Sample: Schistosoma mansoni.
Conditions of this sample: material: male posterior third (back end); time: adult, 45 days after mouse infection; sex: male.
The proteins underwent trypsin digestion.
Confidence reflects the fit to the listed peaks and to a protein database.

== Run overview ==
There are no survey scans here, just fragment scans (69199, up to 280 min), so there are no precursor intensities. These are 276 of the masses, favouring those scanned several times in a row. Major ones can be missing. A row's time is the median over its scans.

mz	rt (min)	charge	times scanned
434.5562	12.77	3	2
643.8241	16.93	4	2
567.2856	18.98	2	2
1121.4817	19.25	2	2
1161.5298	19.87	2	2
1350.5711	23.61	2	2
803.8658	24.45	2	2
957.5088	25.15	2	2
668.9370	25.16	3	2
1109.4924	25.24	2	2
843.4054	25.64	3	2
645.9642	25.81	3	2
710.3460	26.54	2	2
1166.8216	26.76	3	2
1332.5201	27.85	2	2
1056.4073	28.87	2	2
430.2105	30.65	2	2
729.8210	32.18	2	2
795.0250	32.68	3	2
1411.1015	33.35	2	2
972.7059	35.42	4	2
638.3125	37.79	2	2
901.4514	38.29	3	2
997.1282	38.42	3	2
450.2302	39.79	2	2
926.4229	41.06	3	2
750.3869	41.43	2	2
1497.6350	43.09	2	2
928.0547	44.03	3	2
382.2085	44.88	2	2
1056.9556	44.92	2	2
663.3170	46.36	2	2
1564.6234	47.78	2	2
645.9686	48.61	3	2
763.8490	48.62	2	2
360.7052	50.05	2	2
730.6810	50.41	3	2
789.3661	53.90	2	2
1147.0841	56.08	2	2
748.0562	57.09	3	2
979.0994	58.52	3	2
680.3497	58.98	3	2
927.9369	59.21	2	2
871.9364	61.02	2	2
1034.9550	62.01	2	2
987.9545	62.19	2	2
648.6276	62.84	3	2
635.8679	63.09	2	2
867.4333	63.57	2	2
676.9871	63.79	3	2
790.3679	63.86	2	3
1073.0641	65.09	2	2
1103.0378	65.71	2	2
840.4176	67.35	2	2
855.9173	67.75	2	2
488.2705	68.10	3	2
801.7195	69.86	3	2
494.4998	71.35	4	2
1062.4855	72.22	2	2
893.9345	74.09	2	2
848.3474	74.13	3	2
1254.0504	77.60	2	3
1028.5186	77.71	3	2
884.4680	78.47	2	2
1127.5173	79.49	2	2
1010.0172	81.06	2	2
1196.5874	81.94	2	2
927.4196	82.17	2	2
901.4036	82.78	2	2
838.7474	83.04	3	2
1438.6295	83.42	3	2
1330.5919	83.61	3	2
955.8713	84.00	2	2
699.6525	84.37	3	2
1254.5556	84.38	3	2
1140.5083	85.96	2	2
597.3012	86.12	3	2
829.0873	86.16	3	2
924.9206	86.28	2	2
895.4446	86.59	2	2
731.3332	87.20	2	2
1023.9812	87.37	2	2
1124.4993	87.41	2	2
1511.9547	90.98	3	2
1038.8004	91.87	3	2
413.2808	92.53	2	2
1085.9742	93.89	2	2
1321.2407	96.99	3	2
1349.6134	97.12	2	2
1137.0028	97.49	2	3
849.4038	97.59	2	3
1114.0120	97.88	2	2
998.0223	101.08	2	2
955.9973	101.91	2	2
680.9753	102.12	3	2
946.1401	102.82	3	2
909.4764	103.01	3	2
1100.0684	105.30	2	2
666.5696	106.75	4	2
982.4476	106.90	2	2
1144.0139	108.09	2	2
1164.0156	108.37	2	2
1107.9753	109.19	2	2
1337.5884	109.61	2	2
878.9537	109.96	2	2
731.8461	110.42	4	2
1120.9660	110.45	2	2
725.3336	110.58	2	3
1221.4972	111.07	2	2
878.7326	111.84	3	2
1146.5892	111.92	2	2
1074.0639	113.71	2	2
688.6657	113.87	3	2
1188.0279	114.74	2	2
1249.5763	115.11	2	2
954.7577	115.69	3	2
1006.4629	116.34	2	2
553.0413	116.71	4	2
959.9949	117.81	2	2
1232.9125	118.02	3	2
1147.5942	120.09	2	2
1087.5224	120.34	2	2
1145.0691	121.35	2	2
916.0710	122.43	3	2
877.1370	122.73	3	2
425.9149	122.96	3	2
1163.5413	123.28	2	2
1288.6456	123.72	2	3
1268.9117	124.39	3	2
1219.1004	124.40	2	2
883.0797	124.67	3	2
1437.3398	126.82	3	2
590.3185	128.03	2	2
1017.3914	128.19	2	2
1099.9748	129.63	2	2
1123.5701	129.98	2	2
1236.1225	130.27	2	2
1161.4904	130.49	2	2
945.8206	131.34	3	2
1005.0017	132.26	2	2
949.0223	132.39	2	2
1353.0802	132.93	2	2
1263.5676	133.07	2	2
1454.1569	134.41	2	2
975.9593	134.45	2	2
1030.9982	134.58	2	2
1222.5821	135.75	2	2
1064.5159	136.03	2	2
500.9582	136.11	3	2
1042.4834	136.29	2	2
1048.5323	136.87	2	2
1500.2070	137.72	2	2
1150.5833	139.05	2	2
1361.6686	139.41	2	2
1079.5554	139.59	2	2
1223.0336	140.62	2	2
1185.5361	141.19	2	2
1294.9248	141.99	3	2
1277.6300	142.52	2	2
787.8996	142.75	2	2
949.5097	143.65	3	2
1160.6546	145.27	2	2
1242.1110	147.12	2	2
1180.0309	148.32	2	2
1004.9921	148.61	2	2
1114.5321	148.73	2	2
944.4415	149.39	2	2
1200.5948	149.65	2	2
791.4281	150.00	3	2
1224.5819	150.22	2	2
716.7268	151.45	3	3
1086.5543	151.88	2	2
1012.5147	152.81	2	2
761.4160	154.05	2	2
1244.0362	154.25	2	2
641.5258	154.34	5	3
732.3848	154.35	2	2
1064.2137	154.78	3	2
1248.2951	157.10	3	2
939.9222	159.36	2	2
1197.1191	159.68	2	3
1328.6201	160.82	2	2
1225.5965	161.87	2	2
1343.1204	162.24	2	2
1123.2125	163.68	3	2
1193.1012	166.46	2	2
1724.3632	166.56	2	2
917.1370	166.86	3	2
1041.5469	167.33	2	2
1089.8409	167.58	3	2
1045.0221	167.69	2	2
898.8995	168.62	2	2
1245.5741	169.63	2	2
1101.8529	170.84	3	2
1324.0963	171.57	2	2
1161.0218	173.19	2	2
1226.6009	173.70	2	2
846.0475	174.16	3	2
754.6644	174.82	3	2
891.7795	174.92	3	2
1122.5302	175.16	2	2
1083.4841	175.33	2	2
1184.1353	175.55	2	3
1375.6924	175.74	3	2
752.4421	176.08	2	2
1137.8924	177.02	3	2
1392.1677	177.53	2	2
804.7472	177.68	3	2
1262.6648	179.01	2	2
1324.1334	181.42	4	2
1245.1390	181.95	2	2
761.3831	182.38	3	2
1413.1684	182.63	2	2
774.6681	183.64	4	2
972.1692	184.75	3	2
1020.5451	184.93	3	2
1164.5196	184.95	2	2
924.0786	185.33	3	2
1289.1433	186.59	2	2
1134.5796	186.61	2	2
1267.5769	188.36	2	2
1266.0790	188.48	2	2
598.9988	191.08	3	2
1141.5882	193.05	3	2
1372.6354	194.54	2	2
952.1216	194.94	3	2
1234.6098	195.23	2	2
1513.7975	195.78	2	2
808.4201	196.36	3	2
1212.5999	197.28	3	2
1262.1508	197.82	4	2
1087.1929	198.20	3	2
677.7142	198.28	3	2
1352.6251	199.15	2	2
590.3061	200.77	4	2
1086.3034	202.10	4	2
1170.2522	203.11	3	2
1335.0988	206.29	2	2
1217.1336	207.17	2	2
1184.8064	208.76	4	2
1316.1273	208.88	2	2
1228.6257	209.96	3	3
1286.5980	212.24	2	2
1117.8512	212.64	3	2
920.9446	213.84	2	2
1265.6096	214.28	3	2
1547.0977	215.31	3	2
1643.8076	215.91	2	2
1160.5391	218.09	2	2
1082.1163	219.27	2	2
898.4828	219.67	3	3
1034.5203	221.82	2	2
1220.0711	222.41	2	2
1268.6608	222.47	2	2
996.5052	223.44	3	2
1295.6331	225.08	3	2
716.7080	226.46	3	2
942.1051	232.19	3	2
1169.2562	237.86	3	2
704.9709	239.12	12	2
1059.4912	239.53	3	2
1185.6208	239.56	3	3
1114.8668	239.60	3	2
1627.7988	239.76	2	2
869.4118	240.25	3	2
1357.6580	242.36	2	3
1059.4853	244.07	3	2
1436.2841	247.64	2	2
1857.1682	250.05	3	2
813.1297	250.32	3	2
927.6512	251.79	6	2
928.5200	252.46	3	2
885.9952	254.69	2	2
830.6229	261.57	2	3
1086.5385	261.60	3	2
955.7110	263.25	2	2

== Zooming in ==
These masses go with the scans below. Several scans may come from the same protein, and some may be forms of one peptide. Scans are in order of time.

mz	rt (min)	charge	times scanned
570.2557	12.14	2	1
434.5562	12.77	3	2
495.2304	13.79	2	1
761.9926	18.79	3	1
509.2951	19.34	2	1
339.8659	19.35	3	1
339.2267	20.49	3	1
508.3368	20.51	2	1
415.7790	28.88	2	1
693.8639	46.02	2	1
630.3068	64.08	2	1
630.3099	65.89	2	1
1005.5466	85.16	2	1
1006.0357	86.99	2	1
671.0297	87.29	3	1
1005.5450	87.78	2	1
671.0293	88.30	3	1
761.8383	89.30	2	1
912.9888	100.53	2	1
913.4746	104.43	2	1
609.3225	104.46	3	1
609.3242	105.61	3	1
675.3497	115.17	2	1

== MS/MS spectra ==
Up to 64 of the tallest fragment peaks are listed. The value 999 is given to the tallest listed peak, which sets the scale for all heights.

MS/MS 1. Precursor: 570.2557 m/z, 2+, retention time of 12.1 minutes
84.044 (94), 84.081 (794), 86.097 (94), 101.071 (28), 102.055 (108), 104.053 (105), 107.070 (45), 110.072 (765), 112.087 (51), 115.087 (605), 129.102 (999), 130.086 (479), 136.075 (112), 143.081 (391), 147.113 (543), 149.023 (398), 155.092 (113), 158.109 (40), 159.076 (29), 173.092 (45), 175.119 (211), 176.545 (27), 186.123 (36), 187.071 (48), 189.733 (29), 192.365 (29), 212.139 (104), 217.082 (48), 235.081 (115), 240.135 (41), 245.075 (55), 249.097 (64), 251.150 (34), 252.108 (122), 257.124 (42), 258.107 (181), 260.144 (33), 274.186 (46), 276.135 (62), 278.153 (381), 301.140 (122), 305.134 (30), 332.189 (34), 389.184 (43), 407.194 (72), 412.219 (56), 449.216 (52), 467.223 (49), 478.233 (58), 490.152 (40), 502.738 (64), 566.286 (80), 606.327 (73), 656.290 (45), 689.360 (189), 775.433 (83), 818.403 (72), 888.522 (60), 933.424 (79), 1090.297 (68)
Matched peaks: {"147.113": "y1 +K", "278.153": "y2 +M", "407.194": "y3 +E", "478.233": "y4 +A", "606.327": "y5 +K", "143.081": "b2 +AA", "258.107": "b3 +D", "129.102": "y1-H2O", "130.086": "y1-NH3", "260.144": "y2-H2O", "389.184": "y3-H2O", "689.360": "y6-CH4SO", "818.403": "y7-CH4SO", "115.087": "a2", "84.044": "immonium E-H2O", "84.081": "immonium K-NH3", "102.055": "immonium E", "104.053": "immonium M"}
Best match: AADEM(+15.99)KAEMK 99%
Protein: Putative troponin I (G4VGQ7)

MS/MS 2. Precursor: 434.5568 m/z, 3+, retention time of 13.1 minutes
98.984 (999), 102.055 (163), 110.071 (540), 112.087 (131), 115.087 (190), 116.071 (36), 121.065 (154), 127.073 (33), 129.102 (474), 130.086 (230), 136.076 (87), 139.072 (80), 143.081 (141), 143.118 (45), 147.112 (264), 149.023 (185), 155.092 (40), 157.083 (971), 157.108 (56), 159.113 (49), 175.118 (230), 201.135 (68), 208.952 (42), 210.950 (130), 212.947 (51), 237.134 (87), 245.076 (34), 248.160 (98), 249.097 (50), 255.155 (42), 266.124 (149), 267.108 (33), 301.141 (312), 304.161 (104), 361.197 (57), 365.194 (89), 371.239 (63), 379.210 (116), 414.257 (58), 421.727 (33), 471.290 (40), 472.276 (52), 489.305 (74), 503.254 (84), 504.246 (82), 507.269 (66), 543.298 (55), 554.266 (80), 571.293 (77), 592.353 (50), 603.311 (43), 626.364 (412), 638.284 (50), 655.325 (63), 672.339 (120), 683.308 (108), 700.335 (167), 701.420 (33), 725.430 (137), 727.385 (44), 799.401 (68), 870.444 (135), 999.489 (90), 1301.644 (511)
Matched peaks: {"175.118": "y1 +R", "304.161": "y2 +E", "503.254": "y4 +AQ", "157.108": "b2²⁺ +RR", "571.293": "b4 +EE", "700.335": "b5 +E", "799.401": "b6 +V", "870.444": "b7 +A", "554.266": "b4-NH3", "683.308": "b5-NH3", "414.257": "a3", "543.298": "a4", "672.339": "a5", "1301.644": "prec", "102.055": "immonium E", "112.087": "immonium R-NH3"}
Best match: RREEEVAQER 90%
Protein: Putative troponin I (G4VGQ7)

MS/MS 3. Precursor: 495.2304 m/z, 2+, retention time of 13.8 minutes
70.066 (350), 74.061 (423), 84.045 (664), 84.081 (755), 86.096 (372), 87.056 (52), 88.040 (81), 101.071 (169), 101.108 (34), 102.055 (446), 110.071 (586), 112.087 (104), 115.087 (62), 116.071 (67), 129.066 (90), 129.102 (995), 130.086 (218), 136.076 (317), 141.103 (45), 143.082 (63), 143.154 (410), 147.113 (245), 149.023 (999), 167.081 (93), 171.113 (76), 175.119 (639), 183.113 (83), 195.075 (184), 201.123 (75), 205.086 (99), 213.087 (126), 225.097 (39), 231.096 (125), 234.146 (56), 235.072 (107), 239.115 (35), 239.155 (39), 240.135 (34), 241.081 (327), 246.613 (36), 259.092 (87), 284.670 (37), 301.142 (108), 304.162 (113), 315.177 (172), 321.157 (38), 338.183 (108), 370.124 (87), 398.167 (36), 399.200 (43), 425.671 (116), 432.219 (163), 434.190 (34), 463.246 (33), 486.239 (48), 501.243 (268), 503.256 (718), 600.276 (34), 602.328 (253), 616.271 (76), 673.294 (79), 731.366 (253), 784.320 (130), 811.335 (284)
Relative to scan 2, this peptide measures about 312.20 Da lighter. The peaks in common include that scan's y1, y2 and y4. Shifted by that mass: scan 2's b4 to 259.092 (b2 here).
Matched peaks: {"175.119": "y1 +R", "304.162": "y2 +E", "432.219": "y3 +Q", "503.256": "y4 +A", "602.328": "y5 +V", "731.366": "y6 +E", "259.092": "b2 +EE", "241.081": "b2-H2O", "370.124": "b3-H2O", "102.055": "a1", "231.096": "a2", "84.045": "immonium E-H2O", "101.071": "immonium Q", "112.087": "immonium R-NH3"}
Best match: EEEVAQER 99%
Protein: Putative troponin I (G4VGQ7)

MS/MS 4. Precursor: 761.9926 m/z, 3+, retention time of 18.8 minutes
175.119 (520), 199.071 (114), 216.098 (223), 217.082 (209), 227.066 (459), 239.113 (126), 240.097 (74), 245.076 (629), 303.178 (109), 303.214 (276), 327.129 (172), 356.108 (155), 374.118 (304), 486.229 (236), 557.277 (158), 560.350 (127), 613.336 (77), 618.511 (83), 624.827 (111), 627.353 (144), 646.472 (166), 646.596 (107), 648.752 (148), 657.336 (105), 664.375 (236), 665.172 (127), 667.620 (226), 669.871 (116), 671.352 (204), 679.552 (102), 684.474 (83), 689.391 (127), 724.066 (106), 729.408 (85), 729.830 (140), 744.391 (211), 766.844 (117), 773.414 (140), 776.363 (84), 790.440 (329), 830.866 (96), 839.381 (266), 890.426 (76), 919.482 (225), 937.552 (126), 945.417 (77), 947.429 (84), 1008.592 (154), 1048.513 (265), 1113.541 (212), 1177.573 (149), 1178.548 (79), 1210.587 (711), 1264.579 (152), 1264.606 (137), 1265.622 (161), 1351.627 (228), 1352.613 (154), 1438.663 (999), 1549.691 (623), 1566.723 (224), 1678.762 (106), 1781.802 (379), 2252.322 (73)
Matched peaks: {"175.119": "y1 +R", "303.214": "y2 +K", "560.350": "y4 +KE", "689.391": "y5 +E", "790.440": "y6 +T", "919.482": "y7 +E", "1048.513": "y8 +E", "1177.573": "y9 +E", "1264.606": "y10 +S", "1351.627": "y11 +S", "1438.663": "y12 +S", "1566.723": "y13 +Q", "1781.802": "y15 +SQ", "245.076": "b2 +(+42.01)-SD", "374.118": "b3 +E", "773.414": "y6-NH3", "1549.691": "y13-NH3", "839.381": "y14-NH3²⁺", "947.429": "y16-NH3²⁺", "227.066": "b2-H2O", "356.108": "b3-H2O", "217.082": "a2", "216.098": "internal SQ"}
Best match: (+42.01)-SDEESQQSSSEEETEKEKR 99%
Protein: Putative troponin I (G4VGQ7)

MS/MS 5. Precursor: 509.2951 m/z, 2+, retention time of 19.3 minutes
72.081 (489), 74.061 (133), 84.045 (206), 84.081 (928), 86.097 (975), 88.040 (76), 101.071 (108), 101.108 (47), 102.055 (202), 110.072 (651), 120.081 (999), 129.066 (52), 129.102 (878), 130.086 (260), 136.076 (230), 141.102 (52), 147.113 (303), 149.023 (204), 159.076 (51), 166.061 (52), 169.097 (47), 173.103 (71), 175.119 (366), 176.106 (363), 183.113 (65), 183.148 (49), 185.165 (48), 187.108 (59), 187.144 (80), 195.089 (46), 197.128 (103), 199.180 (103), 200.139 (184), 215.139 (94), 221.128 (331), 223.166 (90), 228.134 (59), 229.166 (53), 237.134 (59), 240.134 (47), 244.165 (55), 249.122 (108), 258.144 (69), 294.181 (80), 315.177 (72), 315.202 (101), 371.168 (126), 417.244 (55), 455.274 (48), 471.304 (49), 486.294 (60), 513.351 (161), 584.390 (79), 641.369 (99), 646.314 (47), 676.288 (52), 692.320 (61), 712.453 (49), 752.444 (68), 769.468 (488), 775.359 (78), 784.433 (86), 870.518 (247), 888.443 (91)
Matched peaks: {"147.113": "y1 +K", "315.202": "y3 +PA", "471.304": "y4 +R", "584.390": "y5 +L", "712.453": "y6 +Q", "769.468": "y7 +G", "870.518": "y8 +T", "249.122": "b2 +FT", "129.102": "y1-H2O", "130.086": "y1-NH3", "200.139": "y2-H2O", "752.444": "y7-NH3", "221.128": "a2", "455.274": "internal GQLR", "74.061": "immonium T", "84.045": "immonium Q-NH3", "84.081": "immonium K-NH3", "86.097": "immonium L/I", "101.071": "immonium Q", "101.108": "immonium K", "120.081": "immonium F"}
Best match: FTGQLRPAK 99%
Protein: Methionine aminopeptidase (A0A3Q0KNJ9)

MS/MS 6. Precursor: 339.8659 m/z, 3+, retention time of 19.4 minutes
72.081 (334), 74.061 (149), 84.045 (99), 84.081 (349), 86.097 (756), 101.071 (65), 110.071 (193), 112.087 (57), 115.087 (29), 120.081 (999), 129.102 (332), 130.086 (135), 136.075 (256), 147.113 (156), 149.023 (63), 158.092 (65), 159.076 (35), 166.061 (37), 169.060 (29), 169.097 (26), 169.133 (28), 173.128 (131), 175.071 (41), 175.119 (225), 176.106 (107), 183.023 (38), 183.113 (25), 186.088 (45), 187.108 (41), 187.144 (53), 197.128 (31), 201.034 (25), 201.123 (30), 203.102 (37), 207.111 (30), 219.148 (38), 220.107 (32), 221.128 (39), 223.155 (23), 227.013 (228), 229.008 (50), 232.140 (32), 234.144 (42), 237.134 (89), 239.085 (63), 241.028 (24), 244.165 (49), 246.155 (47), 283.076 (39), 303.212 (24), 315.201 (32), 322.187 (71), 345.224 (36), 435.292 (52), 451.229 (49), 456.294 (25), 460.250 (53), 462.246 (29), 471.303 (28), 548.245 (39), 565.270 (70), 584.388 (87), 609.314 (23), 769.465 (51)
The same neutral mass as scan 5, in a different charge state and at about the same time. Recurring here: that scan's y1, y3, y4, y5 and y7.
Matched peaks: {"147.113": "y1 +K", "74.061": "y1²⁺", "315.201": "y3 +PA", "471.303": "y4 +R", "584.388": "y5 +L", "769.465": "y7 +GQ", "129.102": "y1-H2O", "130.086": "y1-NH3", "201.123": "y2-NH3", "221.128": "a2", "84.045": "immonium Q-NH3", "84.081": "immonium K-NH3", "86.097": "immonium L/I", "101.071": "immonium Q", "112.087": "immonium R-NH3", "120.081": "immonium F"}
Best match: FTGQLRPAK 99%
Protein: Methionine aminopeptidase (A0A3Q0KNJ9)

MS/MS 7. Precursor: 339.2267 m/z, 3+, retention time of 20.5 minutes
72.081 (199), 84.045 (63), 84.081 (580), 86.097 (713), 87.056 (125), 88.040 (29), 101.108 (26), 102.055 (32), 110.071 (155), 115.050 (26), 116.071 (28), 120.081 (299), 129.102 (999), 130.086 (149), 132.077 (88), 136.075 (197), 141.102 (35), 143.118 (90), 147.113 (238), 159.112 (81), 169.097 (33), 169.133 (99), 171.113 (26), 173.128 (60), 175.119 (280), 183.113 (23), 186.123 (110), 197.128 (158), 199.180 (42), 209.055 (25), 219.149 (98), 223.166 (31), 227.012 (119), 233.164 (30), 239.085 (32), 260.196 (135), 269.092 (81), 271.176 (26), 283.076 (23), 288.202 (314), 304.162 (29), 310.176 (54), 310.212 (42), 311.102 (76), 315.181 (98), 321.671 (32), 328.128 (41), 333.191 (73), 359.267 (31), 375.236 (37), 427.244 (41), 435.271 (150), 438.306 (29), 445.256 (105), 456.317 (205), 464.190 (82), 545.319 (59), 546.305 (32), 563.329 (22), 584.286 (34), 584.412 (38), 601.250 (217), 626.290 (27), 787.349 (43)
Matched peaks: {"147.113": "y1 +K", "260.196": "y2 +L", "359.267": "y3 +V", "456.317": "y4 +P", "584.412": "y5 +K", "186.123": "b2 +GK", "333.191": "b3 +F", "129.102": "y1-H2O", "130.086": "y1-NH3", "438.306": "y4-H2O", "169.097": "b2-NH3", "315.181": "b3-H2O", "310.212": "internal PVL", "375.236": "internal KFV", "72.081": "immonium V", "84.081": "immonium K-NH3", "86.097": "immonium L/I", "101.108": "immonium K", "120.081": "immonium F"}
Best match: GKFVKPVLK 99%
Protein: Putative troponin I (G4VGQ7)

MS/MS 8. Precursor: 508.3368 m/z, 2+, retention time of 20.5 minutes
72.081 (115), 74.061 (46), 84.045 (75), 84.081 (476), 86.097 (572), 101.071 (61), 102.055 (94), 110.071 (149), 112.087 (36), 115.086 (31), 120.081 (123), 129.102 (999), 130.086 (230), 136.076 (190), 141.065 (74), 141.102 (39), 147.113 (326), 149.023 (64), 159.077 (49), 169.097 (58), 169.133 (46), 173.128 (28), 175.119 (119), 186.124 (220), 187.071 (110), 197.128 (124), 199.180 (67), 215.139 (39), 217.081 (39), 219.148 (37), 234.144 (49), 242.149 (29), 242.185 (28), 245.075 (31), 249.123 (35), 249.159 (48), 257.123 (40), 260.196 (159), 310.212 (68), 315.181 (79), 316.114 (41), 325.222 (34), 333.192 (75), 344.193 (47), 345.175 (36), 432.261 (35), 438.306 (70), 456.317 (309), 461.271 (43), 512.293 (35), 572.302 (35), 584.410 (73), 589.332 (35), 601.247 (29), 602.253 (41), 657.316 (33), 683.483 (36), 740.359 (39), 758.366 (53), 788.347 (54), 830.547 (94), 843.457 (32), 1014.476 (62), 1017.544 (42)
Same neutral mass as scan 7, at another charge and at about the same time. The peaks in common include scan 7's b2, b3, y1, y2, y4 and y5.
Matched peaks: {"147.113": "y1 +K", "260.196": "y2 +L", "456.317": "y4 +PV", "584.410": "y5 +K", "683.483": "y6 +V", "830.547": "y7 +F", "186.124": "b2 +GK", "333.192": "b3 +F", "432.261": "b4 +V", "129.102": "y1-H2O", "130.086": "y1-NH3", "242.185": "y2-H2O", "438.306": "y4-H2O", "169.097": "b2-NH3", "315.181": "b3-H2O", "310.212": "internal PVL", "325.222": "internal VKP", "72.081": "immonium V", "84.081": "immonium K-NH3", "86.097": "immonium L/I", "120.081": "immonium F"}
Best match: GKFVKPVLK 99%
Protein: Putative troponin I (G4VGQ7)

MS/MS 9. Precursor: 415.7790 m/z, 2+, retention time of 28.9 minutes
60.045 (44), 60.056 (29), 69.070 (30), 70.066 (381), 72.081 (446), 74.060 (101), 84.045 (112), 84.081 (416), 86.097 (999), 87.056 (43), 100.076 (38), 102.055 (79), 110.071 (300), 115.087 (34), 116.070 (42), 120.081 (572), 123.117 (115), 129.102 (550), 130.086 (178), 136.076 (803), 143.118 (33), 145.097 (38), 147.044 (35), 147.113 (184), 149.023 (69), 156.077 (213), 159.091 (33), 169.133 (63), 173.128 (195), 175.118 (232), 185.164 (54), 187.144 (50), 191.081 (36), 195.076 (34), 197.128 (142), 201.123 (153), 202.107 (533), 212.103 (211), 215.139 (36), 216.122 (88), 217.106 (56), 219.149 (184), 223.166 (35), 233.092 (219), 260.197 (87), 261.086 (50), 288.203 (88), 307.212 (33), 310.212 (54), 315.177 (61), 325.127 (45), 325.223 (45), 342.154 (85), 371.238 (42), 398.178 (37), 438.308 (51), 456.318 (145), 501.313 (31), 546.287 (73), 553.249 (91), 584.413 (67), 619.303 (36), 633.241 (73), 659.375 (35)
Against scan 7, this peptide measures about 185.11 Da lighter. The peaks in common include scan 7's y1, y2, y4 and y5.
Matched peaks: {"147.113": "y1 +K", "260.197": "y2 +L", "456.318": "y4 +PV", "584.413": "y5 +K", "129.102": "y1-H2O", "130.086": "y1-NH3", "438.308": "y4-H2O", "219.149": "a2", "310.212": "internal PVL", "325.223": "internal VKP", "70.066": "immonium P", "72.081": "immonium V", "84.081": "immonium K-NH3", "86.097": "immonium L/I", "120.081": "immonium F"}
Best match: FVKPVLK 95%
Protein: Putative troponin I (G4VGQ7)

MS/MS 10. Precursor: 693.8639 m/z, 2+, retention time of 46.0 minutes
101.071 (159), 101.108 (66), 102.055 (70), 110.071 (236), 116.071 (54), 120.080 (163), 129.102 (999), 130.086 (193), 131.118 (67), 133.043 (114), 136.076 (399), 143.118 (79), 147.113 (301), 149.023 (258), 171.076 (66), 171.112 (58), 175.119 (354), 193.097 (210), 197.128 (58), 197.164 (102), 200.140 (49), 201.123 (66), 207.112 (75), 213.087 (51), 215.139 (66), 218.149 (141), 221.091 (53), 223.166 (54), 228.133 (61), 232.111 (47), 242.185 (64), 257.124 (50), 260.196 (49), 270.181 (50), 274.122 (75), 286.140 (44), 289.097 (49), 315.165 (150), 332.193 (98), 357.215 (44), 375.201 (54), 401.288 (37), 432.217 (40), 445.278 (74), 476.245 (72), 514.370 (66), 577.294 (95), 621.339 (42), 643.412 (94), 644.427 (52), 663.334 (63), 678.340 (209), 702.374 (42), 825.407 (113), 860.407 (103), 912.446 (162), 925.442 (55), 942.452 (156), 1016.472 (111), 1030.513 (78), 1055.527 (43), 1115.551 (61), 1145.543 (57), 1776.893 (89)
Matched peaks: {"147.113": "y1 +K", "218.149": "y2 +A", "332.193": "y3 +N", "445.278": "y4 +L", "860.407": "y8", "1030.513": "y10 +GL", "1145.543": "y11 +D", "242.185": "b2 +KL", "357.215": "b3 +D", "942.452": "b9", "1055.527": "b10 +L", "129.102": "y1-H2O", "130.086": "y1-NH3", "200.140": "y2-H2O", "201.123": "y2-NH3", "315.165": "y3-NH3", "101.108": "a1", "228.133": "internal GLG", "286.140": "internal LDG", "102.055": "immonium E"}
Best match: KLDGLGENDLNAK 99%
Protein: Putative troponin I (G4VGQ7)

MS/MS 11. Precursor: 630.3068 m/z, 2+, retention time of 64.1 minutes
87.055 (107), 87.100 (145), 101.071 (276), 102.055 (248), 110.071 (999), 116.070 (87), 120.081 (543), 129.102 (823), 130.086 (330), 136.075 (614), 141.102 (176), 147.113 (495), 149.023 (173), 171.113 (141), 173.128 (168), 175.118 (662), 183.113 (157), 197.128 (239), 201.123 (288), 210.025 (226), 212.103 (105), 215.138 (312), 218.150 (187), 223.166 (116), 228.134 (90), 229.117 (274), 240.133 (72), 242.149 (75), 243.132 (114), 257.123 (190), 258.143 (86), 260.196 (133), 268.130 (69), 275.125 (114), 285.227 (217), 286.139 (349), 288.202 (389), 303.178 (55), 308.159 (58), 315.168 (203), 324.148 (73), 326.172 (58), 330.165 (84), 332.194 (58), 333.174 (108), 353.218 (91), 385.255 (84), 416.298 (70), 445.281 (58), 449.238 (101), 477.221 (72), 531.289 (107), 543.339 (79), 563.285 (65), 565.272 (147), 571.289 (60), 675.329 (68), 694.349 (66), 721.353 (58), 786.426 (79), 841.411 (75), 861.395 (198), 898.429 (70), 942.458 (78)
Relative to scan 10, this peptide measures about 127.11 Da lighter. The peaks in common include scan 10's y1, y2, y3 and y4.
Matched peaks: {"147.113": "y1 +K", "218.150": "y2 +A", "332.194": "y3 +N", "445.281": "y4 +L", "675.329": "y6 +N(+0.98)D", "861.395": "y8 +GE", "229.117": "b2 +LD", "286.139": "b3 +G", "129.102": "y1-H2O", "130.086": "y1-NH3", "315.168": "y3-NH3", "268.130": "b3-H2O", "201.123": "a2", "258.143": "a3", "228.134": "internal GLG", "87.055": "immonium N", "102.055": "immonium E"}
Best match: LDGLGEN(+0.98)DLNAK 90%
Protein: Putative troponin I (G4VGQ7)

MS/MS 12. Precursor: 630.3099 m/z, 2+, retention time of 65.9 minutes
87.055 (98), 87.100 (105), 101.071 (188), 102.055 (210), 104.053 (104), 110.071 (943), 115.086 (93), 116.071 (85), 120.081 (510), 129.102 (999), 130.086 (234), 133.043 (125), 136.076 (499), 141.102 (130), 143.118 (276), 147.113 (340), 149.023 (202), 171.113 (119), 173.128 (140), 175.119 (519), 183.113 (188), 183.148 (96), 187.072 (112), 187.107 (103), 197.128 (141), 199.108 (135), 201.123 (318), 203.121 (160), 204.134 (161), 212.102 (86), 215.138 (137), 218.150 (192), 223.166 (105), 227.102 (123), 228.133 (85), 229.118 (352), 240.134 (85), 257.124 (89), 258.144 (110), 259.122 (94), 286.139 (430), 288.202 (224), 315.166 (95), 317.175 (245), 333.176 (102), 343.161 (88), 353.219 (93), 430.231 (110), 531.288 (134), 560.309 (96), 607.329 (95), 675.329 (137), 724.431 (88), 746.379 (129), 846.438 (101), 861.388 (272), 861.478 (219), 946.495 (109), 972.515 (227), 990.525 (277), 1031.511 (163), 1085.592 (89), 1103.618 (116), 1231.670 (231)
The same precursor as scan 11, but 2 min later. A modification may sit on another residue here, which would move the fragments between the two sites. The peaks in common include scan 11's b2, b3, y1, y2, y6 and y8.
Matched peaks: {"147.113": "y1 +K", "218.150": "y2 +A", "333.176": "y3 +N(+0.98)", "675.329": "y6 +NDL", "861.388": "y8 +GE", "229.118": "b2 +LD", "286.139": "b3 +G", "129.102": "y1-H2O", "130.086": "y1-NH3", "315.166": "y3-H2O", "201.123": "a2", "258.144": "a3", "228.133": "internal GLG", "343.161": "internal NDL", "87.055": "immonium N", "102.055": "immonium E"}
Best match: LDGLGENDLN(+0.98)AK 55%; LDGLGEN(+0.98)DLNAK 40%
Protein: Putative troponin I (G4VGQ7)

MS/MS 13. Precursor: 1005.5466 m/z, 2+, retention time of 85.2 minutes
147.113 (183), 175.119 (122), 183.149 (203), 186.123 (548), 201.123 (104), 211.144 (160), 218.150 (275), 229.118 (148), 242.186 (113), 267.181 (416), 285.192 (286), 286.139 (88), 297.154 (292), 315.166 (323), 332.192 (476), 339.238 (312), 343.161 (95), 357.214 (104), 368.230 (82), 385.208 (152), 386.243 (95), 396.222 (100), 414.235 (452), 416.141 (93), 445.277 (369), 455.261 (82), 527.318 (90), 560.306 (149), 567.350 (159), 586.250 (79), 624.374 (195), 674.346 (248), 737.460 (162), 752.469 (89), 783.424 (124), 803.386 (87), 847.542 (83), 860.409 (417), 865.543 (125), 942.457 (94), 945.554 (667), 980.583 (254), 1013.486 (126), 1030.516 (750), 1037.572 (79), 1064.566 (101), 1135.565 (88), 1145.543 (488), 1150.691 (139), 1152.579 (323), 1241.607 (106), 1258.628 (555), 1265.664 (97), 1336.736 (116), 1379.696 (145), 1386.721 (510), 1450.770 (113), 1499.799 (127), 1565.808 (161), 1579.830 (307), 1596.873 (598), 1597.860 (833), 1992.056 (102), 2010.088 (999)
Relative to scan 10, this peptide measures about 623.37 Da heavier. Recurring here: that scan's y1, y2, y3, y4, y8, y10 and y11. Moved by the same mass: scan 10's b2 to 865.543 (b8 here), b3 to 980.583 (b9 here), b9 to 1565.808 (b15 here).
Matched peaks: {"147.113": "y1 +K", "218.150": "y2 +A", "332.192": "y3 +N", "445.277": "y4 +L", "560.306": "y5 +D", "674.346": "y6 +N", "803.386": "y7 +E", "860.409": "y8 +G", "1030.516": "y10 +GL", "1145.543": "y11 +D", "1258.628": "y12 +L", "1386.721": "y13 +K", "1499.799": "y14 +L", "1596.873": "y15 +P", "186.123": "b2 +GK", "285.192": "b3 +V", "414.235": "b4 +E", "624.374": "b6 +PL", "752.469": "b7 +K", "865.543": "b8 +L", "980.583": "b9 +D", "1150.691": "b11 +GL", "1336.736": "b13 +GE", "1450.770": "b14 +N", "1565.808": "b15 +D", "783.424": "b15²⁺", "201.123": "y2-NH3", "315.166": "y3-NH3", "1013.486": "y10-NH3", "1241.607": "y12-NH3", "1579.830": "y15-NH3", "267.181": "b3-H2O", "396.222": "b4-H2O", "847.542": "b8-H2O", "2010.088": "prec", "183.149": "internal PL-CO", "211.144": "internal PL", "229.118": "internal VE", "242.186": "internal LK", "286.139": "internal LDG", "339.238": "internal PLK", "343.161": "internal NDL", "357.214": "internal KVE", "416.141": "internal GEND", "567.350": "internal PLKLD"}
Best match: GKVEPLKLDGLGENDLNAK 99%
Protein: Putative troponin I (G4VGQ7)

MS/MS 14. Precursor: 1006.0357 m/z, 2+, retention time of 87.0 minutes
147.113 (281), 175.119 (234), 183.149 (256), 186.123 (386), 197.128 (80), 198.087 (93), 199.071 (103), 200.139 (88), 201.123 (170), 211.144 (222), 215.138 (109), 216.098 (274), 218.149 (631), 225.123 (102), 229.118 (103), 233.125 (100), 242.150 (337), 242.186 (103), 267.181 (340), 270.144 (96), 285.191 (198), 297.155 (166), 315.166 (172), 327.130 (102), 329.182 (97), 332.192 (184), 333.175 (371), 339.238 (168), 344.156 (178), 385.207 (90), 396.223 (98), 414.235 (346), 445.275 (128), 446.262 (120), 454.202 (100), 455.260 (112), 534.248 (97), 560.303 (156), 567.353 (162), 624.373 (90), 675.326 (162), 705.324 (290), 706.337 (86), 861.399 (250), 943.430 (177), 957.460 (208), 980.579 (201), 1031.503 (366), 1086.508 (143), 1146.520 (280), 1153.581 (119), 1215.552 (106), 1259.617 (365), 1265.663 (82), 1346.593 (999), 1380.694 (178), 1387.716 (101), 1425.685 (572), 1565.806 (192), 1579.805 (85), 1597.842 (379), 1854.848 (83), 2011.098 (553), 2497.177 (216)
Compared with scan 13, the neutral mass is about 0.98 Da heavier. The peaks in common include that scan's b4, b6, b9, y1, y2, y3, y4 and y5. Moved by the same mass: scan 13's y6 to 675.326, y8 to 861.399, y10 to 1031.503, y11 to 1146.520, y12 to 1259.617.
Matched peaks: {"147.113": "y1 +K", "218.149": "y2 +A", "332.192": "y3 +N", "445.275": "y4 +L", "560.303": "y5 +D", "675.326": "y6 +N(+0.98)", "861.399": "y8 +GE", "1031.503": "y10 +GL", "1146.520": "y11 +D", "1259.617": "y12 +L", "1387.716": "y13 +K", "1597.842": "y15 +PL", "186.123": "b2 +GK", "285.191": "b3 +V", "414.235": "b4 +E", "624.373": "b6 +PL", "980.579": "b9 +KLD", "200.139": "y2-H2O", "201.123": "y2-NH3", "315.166": "y3-NH3", "957.460": "y9-NH3", "267.181": "b3-H2O", "396.223": "b4-H2O", "183.149": "internal PL-CO", "211.144": "internal PL", "229.118": "internal VE", "242.186": "internal LK", "339.238": "internal PLK", "567.353": "internal PLKLD"}
Best match: GKVEPLKLDGLGEN(+0.98)DLNAK 80%; GKVEPLKLDGLGENDLN(+0.98)AK 20%
Protein: Putative troponin I (G4VGQ7)

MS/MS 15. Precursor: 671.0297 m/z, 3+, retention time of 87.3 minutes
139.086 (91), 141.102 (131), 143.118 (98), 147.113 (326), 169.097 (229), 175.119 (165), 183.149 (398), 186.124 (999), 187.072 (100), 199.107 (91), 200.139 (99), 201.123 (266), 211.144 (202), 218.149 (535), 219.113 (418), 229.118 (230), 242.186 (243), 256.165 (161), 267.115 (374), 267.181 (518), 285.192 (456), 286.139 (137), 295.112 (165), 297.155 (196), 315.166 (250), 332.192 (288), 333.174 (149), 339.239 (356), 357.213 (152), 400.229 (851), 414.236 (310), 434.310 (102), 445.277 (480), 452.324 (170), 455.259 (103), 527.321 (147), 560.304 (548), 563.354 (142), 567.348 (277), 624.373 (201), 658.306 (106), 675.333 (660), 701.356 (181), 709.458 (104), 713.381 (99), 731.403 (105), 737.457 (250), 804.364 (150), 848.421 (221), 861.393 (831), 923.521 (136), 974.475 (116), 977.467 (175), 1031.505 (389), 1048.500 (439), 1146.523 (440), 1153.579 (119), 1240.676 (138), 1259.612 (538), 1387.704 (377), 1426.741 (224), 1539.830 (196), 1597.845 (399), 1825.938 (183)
Compared with scan 13, the neutral mass is about 0.99 Da heavier. The peaks in common include scan 13's b3, b4, b6, y1, y2, y3, y4 and y5. Shifted by that mass: scan 13's y6 to 675.333, y8 to 861.393, y10 to 1031.505, y11 to 1146.523, y12 to 1259.612.
Matched peaks: {"147.113": "y1 +K", "218.149": "y2 +A", "332.192": "y3 +N", "445.277": "y4 +L", "560.304": "y5 +D", "675.333": "y6 +N(+0.98)", "861.393": "y8 +GE", "974.475": "y9 +L", "1031.505": "y10 +G", "1146.523": "y11 +D", "1259.612": "y12 +L", "1387.704": "y13 +K", "1597.845": "y15 +PL", "1825.938": "y17 +VE", "186.124": "b2 +GK", "285.192": "b3 +V", "414.236": "b4 +E", "624.373": "b6 +PL", "200.139": "y2-H2O", "201.123": "y2-NH3", "315.166": "y3-NH3", "658.306": "y6-NH3", "169.097": "b2-NH3", "267.181": "b3-H2O", "199.107": "b4-NH3²⁺", "183.149": "internal PL-CO", "187.072": "internal GE", "211.144": "internal PL", "229.118": "internal VE", "242.186": "internal LK", "286.139": "internal LDG", "339.239": "internal PLK", "357.213": "internal KVE", "452.324": "internal PLKL", "567.348": "internal PLKLD"}
Best match: GKVEPLKLDGLGEN(+0.98)DLNAK 99%
Protein: Putative troponin I (G4VGQ7)

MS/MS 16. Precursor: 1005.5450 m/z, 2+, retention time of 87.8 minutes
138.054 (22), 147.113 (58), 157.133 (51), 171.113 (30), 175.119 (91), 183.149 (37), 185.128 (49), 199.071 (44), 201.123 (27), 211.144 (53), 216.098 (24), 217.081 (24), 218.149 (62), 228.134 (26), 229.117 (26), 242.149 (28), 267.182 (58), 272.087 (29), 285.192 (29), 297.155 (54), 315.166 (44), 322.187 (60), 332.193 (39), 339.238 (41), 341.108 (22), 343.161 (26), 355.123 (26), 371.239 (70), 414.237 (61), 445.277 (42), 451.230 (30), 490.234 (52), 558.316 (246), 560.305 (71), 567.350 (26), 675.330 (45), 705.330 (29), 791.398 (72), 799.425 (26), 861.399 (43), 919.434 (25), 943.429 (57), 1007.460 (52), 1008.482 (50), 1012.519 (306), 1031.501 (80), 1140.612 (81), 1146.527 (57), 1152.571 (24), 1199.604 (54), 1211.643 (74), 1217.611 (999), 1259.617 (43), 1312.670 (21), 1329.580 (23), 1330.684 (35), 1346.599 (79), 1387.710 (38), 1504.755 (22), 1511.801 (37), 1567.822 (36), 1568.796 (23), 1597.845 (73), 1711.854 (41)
Same precursor as scan 13, but 3 min later. Shared peaks include scan 13's b3, b4, y1, y2, y3, y4 and y5.
Matched peaks: {"147.113": "y1 +K", "218.149": "y2 +A", "332.193": "y3 +N", "445.277": "y4 +L", "560.305": "y5 +D", "285.192": "b3 +GKV", "414.237": "b4 +E", "201.123": "y2-NH3", "315.166": "y3-NH3", "267.182": "b3-H2O"}
Best match: GKVEPLKLDGLGENDLNAK 90%
Protein: Putative troponin I (G4VGQ7)

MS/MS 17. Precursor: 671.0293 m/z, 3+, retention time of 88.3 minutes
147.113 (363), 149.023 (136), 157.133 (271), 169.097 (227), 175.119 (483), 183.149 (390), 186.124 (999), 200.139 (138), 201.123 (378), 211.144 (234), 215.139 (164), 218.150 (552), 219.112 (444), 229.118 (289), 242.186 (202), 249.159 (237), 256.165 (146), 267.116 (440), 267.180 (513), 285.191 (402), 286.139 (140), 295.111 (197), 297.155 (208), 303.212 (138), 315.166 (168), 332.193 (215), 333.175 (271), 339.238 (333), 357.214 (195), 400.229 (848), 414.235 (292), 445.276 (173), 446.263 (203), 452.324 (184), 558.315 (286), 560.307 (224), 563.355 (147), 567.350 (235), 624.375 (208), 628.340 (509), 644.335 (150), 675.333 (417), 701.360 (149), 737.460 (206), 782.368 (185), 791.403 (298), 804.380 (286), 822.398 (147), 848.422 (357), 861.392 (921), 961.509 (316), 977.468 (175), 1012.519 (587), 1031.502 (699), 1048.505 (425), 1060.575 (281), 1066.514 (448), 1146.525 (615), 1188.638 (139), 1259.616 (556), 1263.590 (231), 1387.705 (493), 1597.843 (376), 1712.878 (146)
Same precursor as scan 15. Shared peaks include scan 15's y5, y6, y8, y10, y11, y12, y13 and y15.
Matched peaks: {"147.113": "y1 +K", "218.150": "y2 +A", "332.193": "y3 +N", "445.276": "y4 +L", "560.307": "y5 +D", "675.333": "y6 +N(+0.98)", "804.380": "y7 +E", "861.392": "y8 +G", "1031.502": "y10 +GL", "1146.525": "y11 +D", "1259.616": "y12 +L", "1387.705": "y13 +K", "1597.843": "y15 +PL", "186.124": "b2 +GK", "285.191": "b3 +V", "414.235": "b4 +E", "624.375": "b6 +PL", "200.139": "y2-H2O", "201.123": "y2-NH3", "315.166": "y3-NH3", "169.097": "b2-NH3", "267.180": "b3-H2O", "183.149": "internal PL-CO", "211.144": "internal PL", "229.118": "internal VE", "242.186": "internal LK", "286.139": "internal LDG", "339.238": "internal PLK", "357.214": "internal KVE", "452.324": "internal PLKL", "567.350": "internal PLKLD"}
Best match: GKVEPLKLDGLGEN(+0.98)DLNAK 95%
Protein: Putative troponin I (G4VGQ7)

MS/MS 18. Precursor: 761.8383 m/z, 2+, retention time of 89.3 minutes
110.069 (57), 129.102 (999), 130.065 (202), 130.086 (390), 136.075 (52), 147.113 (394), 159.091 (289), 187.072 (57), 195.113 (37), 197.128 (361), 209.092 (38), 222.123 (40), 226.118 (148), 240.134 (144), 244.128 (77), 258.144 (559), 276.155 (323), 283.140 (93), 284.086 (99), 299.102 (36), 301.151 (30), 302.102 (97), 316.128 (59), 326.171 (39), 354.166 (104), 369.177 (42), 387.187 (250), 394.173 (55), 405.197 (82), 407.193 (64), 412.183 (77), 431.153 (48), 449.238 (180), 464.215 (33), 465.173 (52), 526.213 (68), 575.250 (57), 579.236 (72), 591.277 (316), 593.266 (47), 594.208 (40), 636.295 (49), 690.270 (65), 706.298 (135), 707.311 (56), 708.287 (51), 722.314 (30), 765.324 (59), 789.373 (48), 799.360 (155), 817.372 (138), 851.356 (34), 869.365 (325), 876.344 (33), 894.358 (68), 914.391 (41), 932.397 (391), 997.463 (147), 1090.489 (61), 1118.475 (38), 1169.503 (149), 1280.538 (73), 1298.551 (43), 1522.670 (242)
Matched peaks: {"147.113": "y1 +K", "276.155": "y2 +E", "405.197": "y3 +E", "591.277": "y4 +W", "706.298": "y5 +D", "869.365": "y6 +Y", "997.463": "y7 +K", "1169.503": "y9 +GD", "1298.551": "y10 +E", "354.166": "b3 +(-17.03)-QLE", "526.213": "b5 +GD", "817.372": "b7 +KY", "932.397": "b8 +D", "1118.475": "b9 +W", "129.102": "y1-H2O", "130.086": "y1-NH3", "258.144": "y2-H2O", "387.187": "y3-H2O", "851.356": "y6-H2O", "1280.538": "y10-H2O", "636.295": "b6-H2O", "799.360": "b7-H2O", "914.391": "b8-H2O", "197.128": "a2", "326.171": "a3", "789.373": "a7", "1090.489": "a9", "1522.670": "prec", "187.072": "internal EG", "244.128": "internal DK", "301.151": "internal GDK", "316.128": "internal WE", "407.193": "internal DKY", "431.153": "internal DWE", "464.215": "internal GDKY", "465.173": "internal YDW", "593.266": "internal KYDW", "136.075": "immonium Y", "159.091": "immonium W"}
Best match: (-17.03)-QLEGDKYDWEEK 99%
Protein: Putative troponin I (G4VGQ7)

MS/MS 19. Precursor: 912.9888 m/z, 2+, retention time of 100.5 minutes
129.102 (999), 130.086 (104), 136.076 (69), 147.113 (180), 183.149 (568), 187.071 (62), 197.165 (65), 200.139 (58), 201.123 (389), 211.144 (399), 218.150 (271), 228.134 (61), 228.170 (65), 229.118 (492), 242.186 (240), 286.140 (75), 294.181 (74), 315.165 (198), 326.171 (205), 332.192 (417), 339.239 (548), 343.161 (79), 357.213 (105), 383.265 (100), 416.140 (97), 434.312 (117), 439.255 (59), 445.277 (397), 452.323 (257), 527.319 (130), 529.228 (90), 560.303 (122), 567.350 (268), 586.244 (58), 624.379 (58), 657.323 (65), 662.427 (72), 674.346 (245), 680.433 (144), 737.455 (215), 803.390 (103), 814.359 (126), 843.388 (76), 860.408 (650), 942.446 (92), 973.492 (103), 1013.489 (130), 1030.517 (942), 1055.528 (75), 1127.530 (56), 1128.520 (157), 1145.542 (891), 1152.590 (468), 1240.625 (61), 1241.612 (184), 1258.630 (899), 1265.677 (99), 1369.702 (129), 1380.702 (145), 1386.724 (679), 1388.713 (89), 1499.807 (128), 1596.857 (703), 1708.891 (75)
Compared with scan 16, this peptide measures about 185.11 Da lighter. Recurring here: that scan's y1, y2, y3, y4 and y5. Moved by the same mass: scan 16's b4 to 229.118 (b2 here).
Matched peaks: {"147.113": "y1 +K", "218.150": "y2 +A", "332.192": "y3 +N", "445.277": "y4 +L", "560.303": "y5 +D", "674.346": "y6 +N", "803.390": "y7 +E", "860.408": "y8 +G", "973.492": "y9 +L", "1030.517": "y10 +G", "1145.542": "y11 +D", "1258.630": "y12 +L", "1386.724": "y13 +K", "1499.807": "y14 +L", "1596.857": "y15 +P", "229.118": "b2 +VE", "326.171": "b3 +P", "439.255": "b4 +L", "567.350": "b5 +K", "680.433": "b6 +L", "1265.677": "b12", "1380.702": "b13 +D", "129.102": "y1-H2O", "130.086": "y1-NH3", "200.139": "y2-H2O", "315.165": "y3-NH3", "657.323": "y6-NH3", "843.388": "y8-NH3", "1013.489": "y10-NH3", "1127.530": "y11-H2O", "1128.520": "y11-NH3", "1240.625": "y12-H2O", "1369.702": "y13-NH3", "662.427": "b6-H2O", "201.123": "a2", "183.149": "internal PL-CO", "187.071": "internal GE", "211.144": "internal PL", "228.134": "internal LN", "242.186": "internal LK", "286.140": "internal LDG", "339.239": "internal PLK", "343.161": "internal NDL", "357.213": "internal KLD", "416.140": "internal GEND", "452.323": "internal PLKL"}
Best match: VEPLKLDGLGENDLNAK 99%
Protein: Putative troponin I (G4VGQ7)

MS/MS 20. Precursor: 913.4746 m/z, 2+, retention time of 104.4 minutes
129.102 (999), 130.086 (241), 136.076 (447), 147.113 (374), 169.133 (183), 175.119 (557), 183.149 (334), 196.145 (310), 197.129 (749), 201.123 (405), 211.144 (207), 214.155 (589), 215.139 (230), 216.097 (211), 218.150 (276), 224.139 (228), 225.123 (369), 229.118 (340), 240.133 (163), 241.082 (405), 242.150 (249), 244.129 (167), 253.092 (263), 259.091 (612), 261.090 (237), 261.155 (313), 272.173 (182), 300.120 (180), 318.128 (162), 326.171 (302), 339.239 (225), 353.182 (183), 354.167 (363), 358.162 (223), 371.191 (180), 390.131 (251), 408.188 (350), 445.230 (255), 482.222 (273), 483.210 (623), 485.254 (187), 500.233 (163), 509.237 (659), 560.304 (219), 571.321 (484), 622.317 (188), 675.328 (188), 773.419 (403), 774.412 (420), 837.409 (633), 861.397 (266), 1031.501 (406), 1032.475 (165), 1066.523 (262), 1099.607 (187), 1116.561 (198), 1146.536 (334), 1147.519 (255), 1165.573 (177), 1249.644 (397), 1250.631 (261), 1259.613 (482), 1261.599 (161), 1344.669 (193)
Relative to scan 19, this peptide measures about 0.97 Da heavier. Recurring here: scan 19's b2, b3, y1, y2 and y5. Moved by the same mass: scan 19's y6 to 675.328, y8 to 861.397, y10 to 1031.501, y11 to 1146.536, y12 to 1259.613.
Matched peaks: {"147.113": "y1 +K", "218.150": "y2 +A", "560.304": "y5 +DLN", "675.328": "y6 +N(+0.98)", "861.397": "y8 +GE", "1031.501": "y10 +GL", "1146.536": "y11 +D", "1259.613": "y12 +L", "229.118": "b2 +VE", "326.171": "b3 +P", "129.102": "y1-H2O", "130.086": "y1-NH3", "201.123": "a2", "339.239": "internal PLK"}
Best match: VEPLKLDGLGEN(+0.98)DLNAK 95%
Protein: Putative troponin I (G4VGQ7)

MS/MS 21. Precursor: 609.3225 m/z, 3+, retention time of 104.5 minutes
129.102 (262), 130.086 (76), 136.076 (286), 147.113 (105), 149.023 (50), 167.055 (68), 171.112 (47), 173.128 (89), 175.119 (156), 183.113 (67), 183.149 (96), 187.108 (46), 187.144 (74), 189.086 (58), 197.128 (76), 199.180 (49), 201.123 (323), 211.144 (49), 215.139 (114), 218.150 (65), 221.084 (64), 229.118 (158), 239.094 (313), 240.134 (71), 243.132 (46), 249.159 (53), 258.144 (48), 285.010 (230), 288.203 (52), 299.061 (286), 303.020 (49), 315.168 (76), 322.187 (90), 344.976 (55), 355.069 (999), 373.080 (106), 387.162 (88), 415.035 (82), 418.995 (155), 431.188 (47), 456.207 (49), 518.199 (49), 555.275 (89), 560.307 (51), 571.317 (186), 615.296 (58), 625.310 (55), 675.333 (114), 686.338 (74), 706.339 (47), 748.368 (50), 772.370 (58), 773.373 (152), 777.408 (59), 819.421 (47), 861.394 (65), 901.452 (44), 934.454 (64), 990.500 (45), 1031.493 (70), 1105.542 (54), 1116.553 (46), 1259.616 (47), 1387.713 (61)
Same neutral mass as scan 20, in a different charge state and at about the same time. The peaks in common include that scan's b2, y1, y2, y5, y6, y8, y10 and y12.
Matched peaks: {"147.113": "y1 +K", "218.150": "y2 +A", "560.307": "y5 +DLN", "675.333": "y6 +N(+0.98)", "861.394": "y8 +GE", "1031.493": "y10 +GL", "1259.616": "y12 +LD", "1387.713": "y13 +K", "229.118": "b2 +VE", "129.102": "y1-H2O", "130.086": "y1-NH3", "315.168": "y3-NH3", "625.310": "b12-NH3²⁺", "201.123": "a2"}
Best match: VEPLKLDGLGEN(+0.98)DLNAK 95%
Protein: Putative troponin I (G4VGQ7)

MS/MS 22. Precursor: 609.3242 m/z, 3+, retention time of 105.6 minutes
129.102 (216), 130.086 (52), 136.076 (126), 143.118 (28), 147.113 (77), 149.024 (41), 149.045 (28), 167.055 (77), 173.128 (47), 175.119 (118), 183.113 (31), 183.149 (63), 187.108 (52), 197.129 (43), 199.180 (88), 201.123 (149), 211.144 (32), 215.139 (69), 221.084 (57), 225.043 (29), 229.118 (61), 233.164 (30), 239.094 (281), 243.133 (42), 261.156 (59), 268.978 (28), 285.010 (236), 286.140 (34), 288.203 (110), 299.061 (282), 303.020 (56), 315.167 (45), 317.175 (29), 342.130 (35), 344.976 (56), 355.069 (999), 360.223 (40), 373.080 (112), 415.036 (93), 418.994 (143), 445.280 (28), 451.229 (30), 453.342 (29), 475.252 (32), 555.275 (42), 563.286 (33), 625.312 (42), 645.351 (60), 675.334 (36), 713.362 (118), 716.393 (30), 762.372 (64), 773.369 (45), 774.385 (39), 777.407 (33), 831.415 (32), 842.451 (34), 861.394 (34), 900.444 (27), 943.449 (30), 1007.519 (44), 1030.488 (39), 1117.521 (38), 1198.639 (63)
The same precursor as scan 21. The peaks in common include that scan's b2, y1, y6 and y8.
Matched peaks: {"147.113": "y1 +K", "445.280": "y4 +LNA", "675.334": "y6 +N(+0.98)D", "861.394": "y8 +GE", "229.118": "b2 +VE", "129.102": "y1-H2O", "130.086": "y1-NH3", "315.167": "y3-NH3", "831.415": "b16-H2O²⁺", "201.123": "a2"}
Best match: VEPLKLDGLGEN(+0.98)DLNAK 70%; something else 30%
Protein: Putative troponin I (G4VGQ7), if the peptide is right

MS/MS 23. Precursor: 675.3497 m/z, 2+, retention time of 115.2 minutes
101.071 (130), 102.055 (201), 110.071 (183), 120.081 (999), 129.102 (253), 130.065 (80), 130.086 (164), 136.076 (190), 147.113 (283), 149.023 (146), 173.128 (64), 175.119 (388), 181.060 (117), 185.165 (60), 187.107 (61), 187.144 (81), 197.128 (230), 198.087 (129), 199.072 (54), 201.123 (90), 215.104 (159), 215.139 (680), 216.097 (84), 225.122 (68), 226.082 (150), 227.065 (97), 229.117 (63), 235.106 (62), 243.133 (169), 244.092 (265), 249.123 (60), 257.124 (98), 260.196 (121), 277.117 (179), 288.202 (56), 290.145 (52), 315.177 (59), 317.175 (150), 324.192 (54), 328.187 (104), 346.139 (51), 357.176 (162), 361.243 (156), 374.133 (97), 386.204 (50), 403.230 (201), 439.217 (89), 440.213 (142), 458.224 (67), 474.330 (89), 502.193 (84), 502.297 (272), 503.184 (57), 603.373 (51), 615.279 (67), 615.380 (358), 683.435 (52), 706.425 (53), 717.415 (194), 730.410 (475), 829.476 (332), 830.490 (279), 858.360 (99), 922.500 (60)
Matched peaks: {"147.113": "y1 +K", "260.196": "y2 +I", "361.243": "y3 +T", "474.330": "y4 +L", "603.373": "y5 +E", "717.415": "y6 +N", "830.490": "y7 +I", "244.092": "b2 +QD", "129.102": "y1-H2O", "130.086": "y1-NH3", "226.082": "b2-H2O", "227.065": "b2-NH3", "374.133": "b3-NH3", "502.193": "b4-H2O", "503.184": "b4-NH3", "615.279": "b5-H2O", "858.360": "b7-H2O", "101.071": "a1", "216.097": "a2", "357.176": "internal EIN", "458.224": "internal NELT", "102.055": "immonium E", "120.081": "immonium F"}
Best match: QDFEINELTIK 99%
Protein: Putative troponin I (G4VGQ7)

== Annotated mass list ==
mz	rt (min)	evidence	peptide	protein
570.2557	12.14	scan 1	AADEM(+15.99)KAEMK	Putative troponin I (G4VGQ7)
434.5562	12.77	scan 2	RREEEVAQER	Putative troponin I (G4VGQ7)
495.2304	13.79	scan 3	EEEVAQER	Putative troponin I (G4VGQ7)
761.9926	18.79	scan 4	(+42.01)-SDEESQQSSSEEETEKEKR	Putative troponin I (G4VGQ7)
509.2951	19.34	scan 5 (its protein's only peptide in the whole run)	FTGQLRPAK	Methionine aminopeptidase (A0A3Q0KNJ9) (rests on one peptide)
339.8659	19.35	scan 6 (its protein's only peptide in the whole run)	FTGQLRPAK	Methionine aminopeptidase (A0A3Q0KNJ9) (rests on one peptide)
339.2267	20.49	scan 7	GKFVKPVLK	Putative troponin I (G4VGQ7)
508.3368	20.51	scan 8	GKFVKPVLK	Putative troponin I (G4VGQ7)
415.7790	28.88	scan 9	FVKPVLK	Putative troponin I (G4VGQ7)
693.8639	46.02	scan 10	KLDGLGENDLNAK	Putative troponin I (G4VGQ7)
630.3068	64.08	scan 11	LDGLGEN(+0.98)DLNAK	Putative troponin I (G4VGQ7)
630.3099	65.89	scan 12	LDGLGENDLN(+0.98)AK (site uncertain)	Putative troponin I (G4VGQ7)
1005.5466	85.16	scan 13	GKVEPLKLDGLGENDLNAK	Putative troponin I (G4VGQ7)
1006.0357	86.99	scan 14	GKVEPLKLDGLGEN(+0.98)DLNAK (site uncertain)	Putative troponin I (G4VGQ7)
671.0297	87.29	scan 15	GKVEPLKLDGLGEN(+0.98)DLNAK	Putative troponin I (G4VGQ7)
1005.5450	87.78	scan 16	GKVEPLKLDGLGENDLNAK	Putative troponin I (G4VGQ7)
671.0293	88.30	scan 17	GKVEPLKLDGLGEN(+0.98)DLNAK	Putative troponin I (G4VGQ7)
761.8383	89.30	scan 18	(-17.03)-QLEGDKYDWEEK	Putative troponin I (G4VGQ7)
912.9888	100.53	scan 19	VEPLKLDGLGENDLNAK	Putative troponin I (G4VGQ7)
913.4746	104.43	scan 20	VEPLKLDGLGEN(+0.98)DLNAK	Putative troponin I (G4VGQ7)
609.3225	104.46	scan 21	VEPLKLDGLGEN(+0.98)DLNAK	Putative troponin I (G4VGQ7)
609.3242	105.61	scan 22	VEPLKLDGLGEN(+0.98)DLNAK (uncertain)	Putative troponin I (G4VGQ7), if the peptide is right
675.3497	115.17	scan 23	QDFEINELTIK	Putative troponin I (G4VGQ7)

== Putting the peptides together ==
- Scans 1, 2, 3, 4, 7, 8, 9, 10, 11, 12, 13, 14, 15, 16, 17, 18, 19, 20, 21 and 23: 12 peptides of Putative troponin I (G4VGQ7). These scans cover residues 2-20, 28-37, 85-94, 106-124, 134-145, 149-159 and 165-173 of its 222 residues. Scan 22 may belong here too.